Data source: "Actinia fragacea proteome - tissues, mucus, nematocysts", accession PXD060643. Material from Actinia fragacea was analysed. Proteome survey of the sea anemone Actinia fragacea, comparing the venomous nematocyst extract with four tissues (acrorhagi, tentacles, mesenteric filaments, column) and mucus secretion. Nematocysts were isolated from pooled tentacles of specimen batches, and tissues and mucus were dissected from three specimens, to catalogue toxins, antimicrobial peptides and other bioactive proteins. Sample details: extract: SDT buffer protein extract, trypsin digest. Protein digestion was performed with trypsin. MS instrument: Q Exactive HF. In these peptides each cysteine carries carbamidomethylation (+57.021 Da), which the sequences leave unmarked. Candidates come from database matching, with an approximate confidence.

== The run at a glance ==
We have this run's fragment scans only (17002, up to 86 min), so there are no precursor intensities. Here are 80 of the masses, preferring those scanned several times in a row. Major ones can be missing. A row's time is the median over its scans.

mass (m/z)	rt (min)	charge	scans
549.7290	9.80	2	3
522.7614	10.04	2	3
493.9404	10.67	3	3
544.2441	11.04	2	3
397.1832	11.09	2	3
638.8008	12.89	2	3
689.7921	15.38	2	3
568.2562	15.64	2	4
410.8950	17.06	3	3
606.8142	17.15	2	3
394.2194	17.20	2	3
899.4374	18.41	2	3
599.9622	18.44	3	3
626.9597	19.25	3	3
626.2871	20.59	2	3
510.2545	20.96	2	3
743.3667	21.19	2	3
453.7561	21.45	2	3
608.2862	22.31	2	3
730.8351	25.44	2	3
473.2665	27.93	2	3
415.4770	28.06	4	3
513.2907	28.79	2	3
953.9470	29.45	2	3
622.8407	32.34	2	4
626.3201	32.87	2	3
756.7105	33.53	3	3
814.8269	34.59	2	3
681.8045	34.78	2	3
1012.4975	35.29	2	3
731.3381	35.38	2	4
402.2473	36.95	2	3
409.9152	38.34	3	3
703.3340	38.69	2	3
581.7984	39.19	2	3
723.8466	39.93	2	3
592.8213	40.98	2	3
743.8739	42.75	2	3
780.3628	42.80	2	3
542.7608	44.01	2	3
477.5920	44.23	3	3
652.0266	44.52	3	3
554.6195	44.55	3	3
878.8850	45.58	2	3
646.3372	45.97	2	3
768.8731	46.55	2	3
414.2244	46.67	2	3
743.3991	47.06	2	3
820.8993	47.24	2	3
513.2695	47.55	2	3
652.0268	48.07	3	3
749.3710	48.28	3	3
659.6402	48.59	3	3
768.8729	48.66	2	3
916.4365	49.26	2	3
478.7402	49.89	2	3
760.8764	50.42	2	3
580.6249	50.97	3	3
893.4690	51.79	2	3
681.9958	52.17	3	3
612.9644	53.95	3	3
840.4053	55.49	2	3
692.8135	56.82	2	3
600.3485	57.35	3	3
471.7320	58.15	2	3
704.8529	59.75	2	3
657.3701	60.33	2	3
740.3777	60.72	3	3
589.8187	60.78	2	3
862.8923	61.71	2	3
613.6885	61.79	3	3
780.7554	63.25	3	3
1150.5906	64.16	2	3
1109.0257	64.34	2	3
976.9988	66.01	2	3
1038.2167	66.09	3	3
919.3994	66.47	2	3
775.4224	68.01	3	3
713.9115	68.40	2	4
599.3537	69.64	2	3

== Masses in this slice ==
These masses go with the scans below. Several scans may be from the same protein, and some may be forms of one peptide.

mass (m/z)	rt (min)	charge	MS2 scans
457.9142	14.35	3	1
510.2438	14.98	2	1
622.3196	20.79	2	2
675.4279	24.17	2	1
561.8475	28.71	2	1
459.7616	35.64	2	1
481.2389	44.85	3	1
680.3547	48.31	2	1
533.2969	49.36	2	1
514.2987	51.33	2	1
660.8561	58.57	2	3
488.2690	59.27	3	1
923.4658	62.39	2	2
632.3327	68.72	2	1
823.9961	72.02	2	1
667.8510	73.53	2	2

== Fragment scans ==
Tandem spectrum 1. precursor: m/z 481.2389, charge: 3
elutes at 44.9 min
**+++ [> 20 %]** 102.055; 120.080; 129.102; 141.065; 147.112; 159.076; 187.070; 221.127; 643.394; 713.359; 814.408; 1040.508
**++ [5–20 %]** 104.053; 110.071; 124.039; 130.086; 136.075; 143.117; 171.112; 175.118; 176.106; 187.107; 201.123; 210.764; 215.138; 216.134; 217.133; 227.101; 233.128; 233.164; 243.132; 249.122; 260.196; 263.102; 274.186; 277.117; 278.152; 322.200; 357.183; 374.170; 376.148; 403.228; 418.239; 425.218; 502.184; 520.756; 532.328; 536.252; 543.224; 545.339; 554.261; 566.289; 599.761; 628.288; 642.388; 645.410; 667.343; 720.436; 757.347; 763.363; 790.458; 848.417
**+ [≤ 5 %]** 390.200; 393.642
Marked peaks:
102.055,immonium E
104.053,immonium M
120.080,immonium F
129.102,y1-H2O
130.086,y1-NH3
147.112,y1
159.076,a2
187.070,b2
278.152,y2
374.170,internal PEF
390.200,internal EFI
425.218,y3
520.756,y8++
536.252,y4-H2O
554.261,y4
628.288,b6
667.343,y5
757.347,b7-H2O
763.363,internal PEFIEF
814.408,y6
1040.508,y8
Rank 1: GESKPEFIEFMK - 99%

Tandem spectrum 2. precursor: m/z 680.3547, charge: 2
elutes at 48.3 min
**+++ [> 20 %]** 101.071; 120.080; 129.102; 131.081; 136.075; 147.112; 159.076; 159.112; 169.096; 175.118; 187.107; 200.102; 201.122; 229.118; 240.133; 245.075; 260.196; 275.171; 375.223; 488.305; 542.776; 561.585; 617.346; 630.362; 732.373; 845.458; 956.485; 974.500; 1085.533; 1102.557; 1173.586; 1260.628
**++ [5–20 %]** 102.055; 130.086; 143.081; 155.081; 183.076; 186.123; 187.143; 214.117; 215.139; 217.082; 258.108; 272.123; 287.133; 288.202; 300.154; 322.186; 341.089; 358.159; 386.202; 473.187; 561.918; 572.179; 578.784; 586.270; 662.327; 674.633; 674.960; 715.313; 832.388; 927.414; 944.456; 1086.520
Marked peaks:
101.071,immonium Q
102.055,immonium E
129.102,y1-H2O
130.086,y1-NH3
131.081,internal SA-CO
147.112,y1
159.076,internal SA
159.112,a2
169.096,b2-H2O
187.107,b2
200.102,internal AQ
201.122,internal LD-CO
217.082,internal DE-CO
229.118,internal LD
240.133,b3-H2O
245.075,internal DE
258.108,internal QE
260.196,y2
287.133,internal SAQ
358.159,internal ELD
375.223,y3
386.202,b4
473.187,internal DELD
488.305,y4
542.776,y9-H2O++
578.784,y10-NH3++
617.346,y5
732.373,y6
845.458,y7
956.485,y8-H2O
974.500,y8
1085.533,y9-NH3
1102.557,y9
1173.586,y10
1260.628,y11
Rank 1: VSAQELDELDLK - 99%

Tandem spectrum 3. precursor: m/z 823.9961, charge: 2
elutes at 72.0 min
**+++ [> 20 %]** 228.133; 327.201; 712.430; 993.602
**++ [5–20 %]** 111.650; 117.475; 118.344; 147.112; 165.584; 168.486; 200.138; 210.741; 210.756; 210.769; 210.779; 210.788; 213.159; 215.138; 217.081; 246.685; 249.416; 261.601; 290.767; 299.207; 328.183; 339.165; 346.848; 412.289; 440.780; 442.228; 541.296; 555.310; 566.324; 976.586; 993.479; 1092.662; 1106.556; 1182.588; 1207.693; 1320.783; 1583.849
Marked peaks:
147.112,y1
200.138,a3
213.159,internal IV
228.133,b3
299.207,a4
327.201,b4
328.183,internal VID
555.310,b6
566.324,internal PINQL
712.430,y6
993.602,y9
1092.662,y10
1207.693,y11
1320.783,y12
Rank 1: GGIVIDVPAIPINQLK - 90%

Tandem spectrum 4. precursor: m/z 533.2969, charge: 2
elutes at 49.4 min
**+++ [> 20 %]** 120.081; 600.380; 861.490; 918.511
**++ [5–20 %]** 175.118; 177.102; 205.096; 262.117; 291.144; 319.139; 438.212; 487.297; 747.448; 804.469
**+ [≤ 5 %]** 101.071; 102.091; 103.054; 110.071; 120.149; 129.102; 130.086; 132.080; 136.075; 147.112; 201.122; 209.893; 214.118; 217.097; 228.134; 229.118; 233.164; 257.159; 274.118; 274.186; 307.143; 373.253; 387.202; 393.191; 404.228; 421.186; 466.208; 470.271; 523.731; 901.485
Marked peaks:
120.081,immonium F
175.118,y1
177.102,a2
205.096,b2
214.118,internal NV
228.134,internal IN
257.159,y2-NH3
262.117,b3
274.186,y2
291.144,a4
319.139,b4
373.253,y3
438.212,a5
466.208,b5
470.271,y4-NH3
487.297,y4
600.380,y5
747.448,y6
804.469,y7
861.490,y8
901.485,y9-NH3
918.511,y9
Rank 1: FGGGFINVVR - 99%

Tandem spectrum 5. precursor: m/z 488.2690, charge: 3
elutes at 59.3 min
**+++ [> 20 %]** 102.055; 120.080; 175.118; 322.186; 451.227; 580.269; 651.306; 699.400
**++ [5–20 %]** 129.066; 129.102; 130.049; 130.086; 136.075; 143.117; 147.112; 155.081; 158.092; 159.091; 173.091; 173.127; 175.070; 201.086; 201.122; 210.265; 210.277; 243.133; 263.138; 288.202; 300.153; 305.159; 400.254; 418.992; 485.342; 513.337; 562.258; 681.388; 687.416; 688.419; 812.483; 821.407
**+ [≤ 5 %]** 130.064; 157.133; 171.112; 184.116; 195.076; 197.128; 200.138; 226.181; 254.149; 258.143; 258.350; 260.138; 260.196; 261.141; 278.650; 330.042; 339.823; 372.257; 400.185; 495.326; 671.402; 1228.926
Marked peaks:
102.055,immonium E
120.080,immonium F
143.117,internal GL-CO
158.092,y1-NH3
171.112,internal GL
173.091,internal AE-CO
173.127,internal SI-CO
175.118,y1
200.138,b2
201.086,internal AE
201.122,internal SI
243.133,internal LE
300.153,internal LEG
305.159,y2-NH3
322.186,y2
372.257,a4
400.254,b4
451.227,y3
485.342,a5
495.326,b5-H2O
513.337,b5
562.258,y4-H2O
580.269,y4
651.306,y5
671.402,a7
681.388,b7-H2O
699.400,b7
812.483,b8
821.407,y7
Rank 1: KASILEGLAEEFR - 99%

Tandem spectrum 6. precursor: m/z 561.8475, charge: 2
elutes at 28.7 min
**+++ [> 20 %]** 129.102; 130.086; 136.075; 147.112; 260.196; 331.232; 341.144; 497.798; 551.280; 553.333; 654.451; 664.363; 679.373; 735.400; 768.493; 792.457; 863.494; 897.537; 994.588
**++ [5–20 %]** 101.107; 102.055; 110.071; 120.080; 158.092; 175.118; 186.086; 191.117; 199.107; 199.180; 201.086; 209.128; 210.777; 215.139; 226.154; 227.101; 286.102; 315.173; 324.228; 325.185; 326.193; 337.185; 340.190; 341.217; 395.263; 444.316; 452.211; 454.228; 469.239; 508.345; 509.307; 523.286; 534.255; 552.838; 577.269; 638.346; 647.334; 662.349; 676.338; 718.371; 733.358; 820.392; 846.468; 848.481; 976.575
Marked peaks:
101.107,a1
102.055,immonium E
129.102,y1-H2O
130.086,y1-NH3
147.112,y1
199.107,internal PE-CO
209.128,b2-NH3
226.154,b2
227.101,internal PE
260.196,y2
324.228,internal PLI
325.185,internal NPL
331.232,y3
337.185,b3-H2O
340.190,b6++
341.144,internal PEN
395.263,internal PLIA
444.316,y4
452.211,b4-NH3
454.228,internal ENPL
469.239,b4
497.798,y9++
508.345,internal PLIAI
551.280,internal PENPL
552.838,parent-H2O++
553.333,parent-NH3++
654.451,y6
662.349,b6-NH3
664.363,internal PENPLI
679.373,b6
768.493,y7
792.457,b7
846.468,b8-NH3
863.494,b8
897.537,y8
976.575,b9
994.588,y9
Rank 1: KPENPLIAIK - 99%

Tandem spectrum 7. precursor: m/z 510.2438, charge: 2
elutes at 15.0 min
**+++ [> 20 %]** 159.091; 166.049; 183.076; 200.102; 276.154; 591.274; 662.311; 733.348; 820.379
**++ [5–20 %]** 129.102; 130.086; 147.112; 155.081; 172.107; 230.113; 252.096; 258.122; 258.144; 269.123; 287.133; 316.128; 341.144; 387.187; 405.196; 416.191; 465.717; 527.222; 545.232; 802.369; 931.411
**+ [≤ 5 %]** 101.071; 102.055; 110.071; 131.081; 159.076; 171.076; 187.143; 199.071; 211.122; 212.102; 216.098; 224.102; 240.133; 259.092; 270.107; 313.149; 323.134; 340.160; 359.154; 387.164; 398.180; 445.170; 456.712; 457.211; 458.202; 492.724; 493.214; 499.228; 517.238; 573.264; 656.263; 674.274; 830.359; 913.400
Marked peaks:
101.071,immonium Q
102.055,immonium E
129.102,y1-H2O
130.086,y1-NH3
131.081,internal SA-CO
147.112,y1
159.076,internal SA
159.091,immonium W
172.107,a2
183.076,b2-NH3
200.102,b2
212.102,internal SAA-H2O
216.098,internal QS
230.113,internal SAA
258.122,internal AW
258.144,y2-H2O
259.092,internal EE
269.123,b3-H2O
270.107,b3-NH3
276.154,y2
287.133,b3
316.128,internal WE
340.160,b4-H2O
341.144,b4-NH3
387.164,internal AWE
387.187,y3-H2O
405.196,y3
416.191,internal SAAW
445.170,internal WEE
458.202,internal AAWE
465.717,y8-H2O++
573.264,y4-H2O
591.274,y4
662.311,y5
733.348,y6
802.369,y7-H2O
820.379,y7
931.411,y8-NH3
Rank 1: AQSAAWEEK - 99%

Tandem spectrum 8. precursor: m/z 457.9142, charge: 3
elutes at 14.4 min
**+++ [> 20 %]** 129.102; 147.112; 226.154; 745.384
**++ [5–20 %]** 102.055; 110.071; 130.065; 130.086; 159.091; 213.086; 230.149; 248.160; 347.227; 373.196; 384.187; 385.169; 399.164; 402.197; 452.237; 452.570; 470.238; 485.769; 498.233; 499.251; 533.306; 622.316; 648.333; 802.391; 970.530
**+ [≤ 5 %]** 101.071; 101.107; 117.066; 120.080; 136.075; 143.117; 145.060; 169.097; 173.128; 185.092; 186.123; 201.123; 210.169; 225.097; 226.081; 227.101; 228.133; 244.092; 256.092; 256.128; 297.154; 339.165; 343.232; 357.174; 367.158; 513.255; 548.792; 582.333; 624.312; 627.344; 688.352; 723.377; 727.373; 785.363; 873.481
Marked peaks:
101.107,a1
102.055,immonium E
117.066,internal GS-CO
129.102,y1-H2O
130.086,y1-NH3
145.060,internal GS
147.112,y1
159.091,immonium W
169.097,b2-NH3
173.128,internal VT-CO
185.092,internal PD-CO
186.123,b2
201.123,internal VT
213.086,internal PD
226.154,internal PK
227.101,internal EP
230.149,y2-H2O
248.160,y2
256.128,b3-NH3
347.227,y3
373.196,y6++
384.187,b4-H2O
385.169,b4-NH3
399.164,internal PDW
402.197,b4
452.237,parent-NH3+++
452.570,parent-NH3+++ isotope
485.769,y8++
498.233,internal PDWV
499.251,b5
513.255,b9++
533.306,y4
622.316,y11++
624.312,internal PKPDW
627.344,b6
648.333,y5
723.377,internal PKPDWV
727.373,y6-H2O
745.384,y6
873.481,y7
970.530,y8
Rank 1: KGSEPKPDWVTK - 99%

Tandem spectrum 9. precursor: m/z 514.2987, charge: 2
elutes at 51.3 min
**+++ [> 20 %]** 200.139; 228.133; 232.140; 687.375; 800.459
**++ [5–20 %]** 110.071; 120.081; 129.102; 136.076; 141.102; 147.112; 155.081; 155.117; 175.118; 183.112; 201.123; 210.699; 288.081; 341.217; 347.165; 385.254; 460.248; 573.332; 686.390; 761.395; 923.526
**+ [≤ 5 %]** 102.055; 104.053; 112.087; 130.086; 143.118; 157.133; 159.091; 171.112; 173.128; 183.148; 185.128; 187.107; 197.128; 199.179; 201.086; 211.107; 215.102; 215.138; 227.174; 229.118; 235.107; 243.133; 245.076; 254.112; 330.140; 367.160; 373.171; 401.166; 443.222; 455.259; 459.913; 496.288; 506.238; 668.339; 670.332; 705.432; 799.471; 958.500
Marked peaks:
129.102,y1-H2O
130.086,y1-NH3
147.112,y1
157.133,internal IA-CO
185.128,internal IA
200.139,a2
211.107,b2-NH3
228.133,b2
341.217,b3
443.222,y4-NH3
455.259,b4
460.248,y4
573.332,y5
687.375,y6
800.459,y7
Rank 1: VQLNIANQK - 40%; alternatively VQNLIANQK - 5%
The order of two neighbouring residues is in doubt.

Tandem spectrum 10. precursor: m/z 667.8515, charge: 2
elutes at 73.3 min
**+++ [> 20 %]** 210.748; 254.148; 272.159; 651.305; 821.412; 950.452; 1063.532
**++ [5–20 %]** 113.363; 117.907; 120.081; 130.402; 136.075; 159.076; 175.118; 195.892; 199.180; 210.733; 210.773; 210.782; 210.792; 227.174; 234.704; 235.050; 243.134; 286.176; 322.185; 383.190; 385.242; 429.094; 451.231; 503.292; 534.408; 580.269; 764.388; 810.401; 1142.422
Compared with scan 5, this peptide measures about 128.10 Da lighter. The peaks in common include scan 5's y1, y2, y3, y4, y5 and y7. Shifted by that mass: that scan's b4 to 272.159 (b3 here), b5 to 385.242 (b4 here).
Marked peaks:
120.081,immonium F
159.076,b2
175.118,y1
199.180,internal IL-CO
227.174,internal IL
243.134,internal LE
254.148,b3-H2O
272.159,b3
322.185,y2
385.242,b4
451.231,y3
580.269,y4
651.305,y5
764.388,y6
821.412,y7
950.452,y8
1063.532,y9
Rank 1: ASILEGLAEEFR - 99%

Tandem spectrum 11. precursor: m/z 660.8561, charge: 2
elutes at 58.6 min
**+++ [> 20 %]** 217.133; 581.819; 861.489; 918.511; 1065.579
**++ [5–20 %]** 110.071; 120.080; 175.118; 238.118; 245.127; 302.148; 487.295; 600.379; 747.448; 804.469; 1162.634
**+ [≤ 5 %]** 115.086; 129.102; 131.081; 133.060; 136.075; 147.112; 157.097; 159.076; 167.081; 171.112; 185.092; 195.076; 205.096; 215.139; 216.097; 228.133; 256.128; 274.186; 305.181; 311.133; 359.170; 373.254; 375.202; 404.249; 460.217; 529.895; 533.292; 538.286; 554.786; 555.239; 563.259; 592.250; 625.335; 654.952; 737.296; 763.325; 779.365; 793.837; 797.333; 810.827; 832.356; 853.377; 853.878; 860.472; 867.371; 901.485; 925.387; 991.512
Compared with scan 4, this peptide measures about 255.12 Da heavier. Shared peaks include that scan's y2, y3, y4, y5, y6, y7, y8 and y9. Moved by the same mass: scan 4's b2 to 460.217 (b5 here).
Marked peaks:
120.080,immonium F
131.081,a2
157.097,internal SP-CO
159.076,b2
167.081,internal SP-H2O
175.118,y1
185.092,internal SP
205.096,internal FG
217.133,internal PF-CO
228.133,a3
238.118,b3-H2O
245.127,internal PF
256.128,b3
274.186,y2
302.148,internal PFG
359.170,internal PFGG
373.254,y3
375.202,internal FIN
460.217,b5
487.295,y4
533.292,y10++
563.259,internal PFGGGF
581.819,y11++
600.379,y5
625.335,y12++
747.448,y6
804.469,y7
861.489,y8
901.485,y9-NH3
918.511,y9
1065.579,y10
1162.634,y11
Rank 1: ASPFGGGFINVVR - 99%

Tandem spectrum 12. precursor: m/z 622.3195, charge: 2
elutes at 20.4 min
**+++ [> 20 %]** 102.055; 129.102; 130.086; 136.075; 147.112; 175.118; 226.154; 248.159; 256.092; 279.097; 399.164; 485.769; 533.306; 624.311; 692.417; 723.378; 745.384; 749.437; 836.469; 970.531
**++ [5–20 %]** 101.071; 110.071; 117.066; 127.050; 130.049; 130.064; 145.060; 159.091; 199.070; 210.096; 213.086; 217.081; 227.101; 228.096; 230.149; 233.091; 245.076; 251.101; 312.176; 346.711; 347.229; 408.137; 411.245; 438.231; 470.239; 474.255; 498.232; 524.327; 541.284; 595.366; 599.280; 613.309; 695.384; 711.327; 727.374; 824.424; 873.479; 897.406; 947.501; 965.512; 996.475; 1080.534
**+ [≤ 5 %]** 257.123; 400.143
Relative to scan 8, this peptide measures about 128.10 Da lighter. The peaks in common include that scan's y1, y2, y3, y4, y6, y7, y8 and y8++.
Marked peaks:
102.055,immonium E
117.066,a2
127.050,b2-H2O
129.102,y1-H2O
130.086,y1-NH3
145.060,b2
147.112,y1
159.091,immonium W
230.149,y2-H2O
248.159,y2
256.092,b3-H2O
347.229,y3
399.164,internal PDW
438.231,internal PKPD
485.769,y8++
498.232,internal PDWV
533.306,y4
541.284,y9-H2O++
599.280,internal PDWVT
613.309,parent-H2O++
624.311,internal PKPDW
711.327,b7
723.378,internal PKPDWV
727.374,y6-H2O
745.384,y6
873.479,y7
897.406,b8
970.531,y8
996.475,b9
Rank 1: GSEPKPDWVTK - 99%

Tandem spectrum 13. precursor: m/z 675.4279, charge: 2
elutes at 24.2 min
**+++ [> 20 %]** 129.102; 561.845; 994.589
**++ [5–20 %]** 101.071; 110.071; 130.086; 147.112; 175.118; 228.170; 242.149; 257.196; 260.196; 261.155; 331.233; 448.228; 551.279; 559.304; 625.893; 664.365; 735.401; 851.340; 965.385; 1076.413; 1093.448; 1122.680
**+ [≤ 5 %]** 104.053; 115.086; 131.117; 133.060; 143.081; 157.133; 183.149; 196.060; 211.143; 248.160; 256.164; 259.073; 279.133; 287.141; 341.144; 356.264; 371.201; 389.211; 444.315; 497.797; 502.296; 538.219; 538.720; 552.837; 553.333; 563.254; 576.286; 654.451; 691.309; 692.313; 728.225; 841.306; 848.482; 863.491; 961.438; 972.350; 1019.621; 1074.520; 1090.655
Relative to scan 6, the neutral mass is about 227.16 Da heavier. Recurring here: that scan's y1, y2, y3, y4, y6, y9 and y9++. Moved by the same mass: that scan's b7 to 1019.621 (b9 here), b8 to 1090.655 (b10 here).
Marked peaks:
129.102,y1-H2O
130.086,y1-NH3
147.112,y1
211.143,b2-NH3
228.170,b2
260.196,y2
331.233,y3
341.144,internal PEN
356.264,b3
444.315,y4
497.797,y9++
551.279,internal PENPL
552.837,y10-H2O++
553.333,y10-NH3++
561.845,y10++
625.893,y11++
654.451,y6
664.365,internal PENPLI
994.589,y9
1019.621,b9
1090.655,b10
1122.680,y10
Rank 1: VKKPENPLIAIK - 99%

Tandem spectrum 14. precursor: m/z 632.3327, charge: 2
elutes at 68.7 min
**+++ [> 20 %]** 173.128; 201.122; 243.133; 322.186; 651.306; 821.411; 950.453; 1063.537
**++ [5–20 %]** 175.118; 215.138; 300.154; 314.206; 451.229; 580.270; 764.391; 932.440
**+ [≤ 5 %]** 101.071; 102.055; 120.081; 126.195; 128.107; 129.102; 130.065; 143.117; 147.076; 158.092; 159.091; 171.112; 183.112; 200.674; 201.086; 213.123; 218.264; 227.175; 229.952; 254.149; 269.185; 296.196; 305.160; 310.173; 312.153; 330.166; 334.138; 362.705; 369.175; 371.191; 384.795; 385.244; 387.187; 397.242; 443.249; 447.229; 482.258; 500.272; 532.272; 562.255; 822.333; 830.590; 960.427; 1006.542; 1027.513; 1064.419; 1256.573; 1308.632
Against scan 10, the neutral mass is about 71.04 Da lighter. Recurring here: scan 10's y2, y3, y4, y5, y6, y7, y8 and y9. Moved by the same mass: that scan's b3 to 201.122 (b2 here), b4 to 314.206 (b3 here).
Marked peaks:
102.055,immonium E
120.081,immonium F
143.117,internal GL-CO
158.092,y1-NH3
171.112,internal GL
173.128,a2
175.118,y1
183.112,b2-H2O
201.086,internal AE
201.122,b2
215.138,internal LE-CO
227.175,internal IL
243.133,internal LE
296.196,b3-H2O
300.154,internal LEG
305.160,y2-NH3
314.206,b3
322.186,y2
371.191,internal EGLA
443.249,b4
451.229,y3
482.258,b5-H2O
500.272,b5
532.272,y9++
562.255,y4-H2O
580.270,y4
651.306,y5
764.391,y6
821.411,y7
932.440,y8-H2O
950.453,y8
1063.537,y9
Rank 1: SILEGLAEEFR - 99%

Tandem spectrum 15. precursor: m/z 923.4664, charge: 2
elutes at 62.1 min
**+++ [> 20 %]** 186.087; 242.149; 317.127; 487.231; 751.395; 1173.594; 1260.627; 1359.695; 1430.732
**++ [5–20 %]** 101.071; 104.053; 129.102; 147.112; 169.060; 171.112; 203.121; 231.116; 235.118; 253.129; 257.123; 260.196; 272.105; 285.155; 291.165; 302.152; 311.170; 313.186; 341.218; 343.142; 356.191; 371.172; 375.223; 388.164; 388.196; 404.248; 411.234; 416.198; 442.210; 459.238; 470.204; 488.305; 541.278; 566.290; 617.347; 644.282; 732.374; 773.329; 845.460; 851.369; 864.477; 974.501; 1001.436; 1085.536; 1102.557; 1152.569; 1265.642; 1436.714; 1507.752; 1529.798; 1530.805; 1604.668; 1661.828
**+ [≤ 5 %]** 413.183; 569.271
Compared with scan 2, this peptide measures about 486.22 Da heavier. Recurring here: that scan's y4, y5, y6, y7, y8, y9, y10 and y11.
Marked peaks:
101.071,immonium Q
104.053,immonium M
129.102,y1-H2O
147.112,y1
169.060,b2-NH3
171.112,internal VA
186.087,b2
203.121,internal MV-CO
231.116,internal MV
260.196,y2
302.152,internal MVA
317.127,b3
375.223,y3
416.198,b4
459.238,a5
470.204,b5-NH3
487.231,b5
488.305,y4
569.271,b6-NH3
617.347,y5
732.374,y6
845.460,y7
974.501,y8
1085.536,y9-NH3
1102.557,y9
1173.594,y10
1260.627,y11
1359.695,y12
1430.732,y13
1529.798,y14
1530.805,y14 isotope
Rank 1: GQMVAVSAQELDELDLK - 99%

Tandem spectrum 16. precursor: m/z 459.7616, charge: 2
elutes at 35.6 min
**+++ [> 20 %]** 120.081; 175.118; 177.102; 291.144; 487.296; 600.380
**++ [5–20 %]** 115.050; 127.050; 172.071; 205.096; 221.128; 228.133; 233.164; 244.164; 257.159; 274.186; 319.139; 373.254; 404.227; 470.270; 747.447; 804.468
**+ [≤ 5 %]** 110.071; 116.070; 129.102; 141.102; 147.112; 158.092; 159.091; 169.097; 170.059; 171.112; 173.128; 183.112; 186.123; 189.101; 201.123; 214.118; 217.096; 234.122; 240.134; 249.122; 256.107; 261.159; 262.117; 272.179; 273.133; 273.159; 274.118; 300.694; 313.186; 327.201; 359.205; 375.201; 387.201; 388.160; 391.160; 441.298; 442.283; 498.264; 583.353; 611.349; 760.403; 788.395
Relative to scan 4, this peptide measures about 147.07 Da lighter. Shared peaks include scan 4's y1, y2, y3, y4, y5, y6 and y7. Moved by the same mass: scan 4's b3 to 115.050 (b2 here), b4 to 172.071 (b3 here), b5 to 319.139 (b4 here).
Marked peaks:
115.050,b2
120.081,immonium F
158.092,y1-NH3
172.071,b3
175.118,y1
177.102,internal GF-CO
186.123,internal NV-CO
205.096,internal GF
214.118,internal NV
228.133,internal IN
233.164,internal FI-CO
257.159,y2-NH3
261.159,internal FI
262.117,internal GGF
274.186,y2
291.144,a4
300.694,y5++
313.186,internal NVV
319.139,b4
327.201,internal INV
373.254,y3
375.201,internal FIN
470.270,y4-NH3
487.296,y4
583.353,y5-NH3
600.380,y5
747.447,y6
804.468,y7
Rank 1: GGGFINVVR - 99%

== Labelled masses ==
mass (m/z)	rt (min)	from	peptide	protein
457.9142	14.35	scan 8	KGSEPKPDWVTK	Vicilin-like seed storage protein At2g18540 isoform X5 (A0A6P8J6S6)
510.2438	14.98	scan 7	AQSAAWEEK	Vicilin-like seed storage protein At2g18540 isoform X5 (A0A6P8J6S6)
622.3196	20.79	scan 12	GSEPKPDWVTK	Vicilin-like seed storage protein At2g18540 isoform X5 (A0A6P8J6S6)
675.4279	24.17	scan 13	VKKPENPLIAIK	Vicilin-like seed storage protein At2g18540 isoform X5 (A0A6P8J6S6)
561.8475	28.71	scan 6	KPENPLIAIK	Vicilin-like seed storage protein At2g18540 isoform X5 (A0A6P8J6S6)
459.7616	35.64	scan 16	GGGFINVVR	Vicilin-like seed storage protein At2g18540 isoform X5 (A0A6P8J6S6)
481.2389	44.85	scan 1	GESKPEFIEFMK	alpha-L-fucosidase (A0A6P8I4V7)
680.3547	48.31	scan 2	VSAQELDELDLK	Vicilin-like seed storage protein At2g18540 isoform X5 (A0A6P8J6S6)
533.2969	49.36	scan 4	FGGGFINVVR	Vicilin-like seed storage protein At2g18540 isoform X5 (A0A6P8J6S6)
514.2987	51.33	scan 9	VQLNIANQK (only a guess)	-
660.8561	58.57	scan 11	ASPFGGGFINVVR	Vicilin-like seed storage protein At2g18540 isoform X5 (A0A6P8J6S6)
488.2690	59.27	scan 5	KASILEGLAEEFR	Vicilin-like seed storage protein At2g18540 isoform X5 (A0A6P8J6S6)
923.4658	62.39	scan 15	GQMVAVSAQELDELDLK	Vicilin-like seed storage protein At2g18540 isoform X5 (A0A6P8J6S6)
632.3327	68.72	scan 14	SILEGLAEEFR	Vicilin-like seed storage protein At2g18540 isoform X5 (A0A6P8J6S6)
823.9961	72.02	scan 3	GGIVIDVPAIPINQLK	alpha-L-fucosidase (A0A6P8I4V7)
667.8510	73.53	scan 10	ASILEGLAEEFR	Vicilin-like seed storage protein At2g18540 isoform X5 (A0A6P8J6S6)

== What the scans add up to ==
- Scans 1 and 3: 2 peptides of alpha-L-fucosidase (LOC116295976, A0A6P8I4V7, Actinia tenebrosa). These scans cover residues 69-80 and 425-440 of its 453 residues.
- Scans 2, 4, 5, 6, 7, 8, 10, 11, 12, 13, 14, 15 and 16: 13 peptides of Vicilin-like seed storage protein At2g18540 isoform X5 (LOC116309075, A0A6P8J6S6, Actinia tenebrosa). These scans cover residues 173-185, 195-211, 284-296, 298-306 and 315-338 of its 414 residues.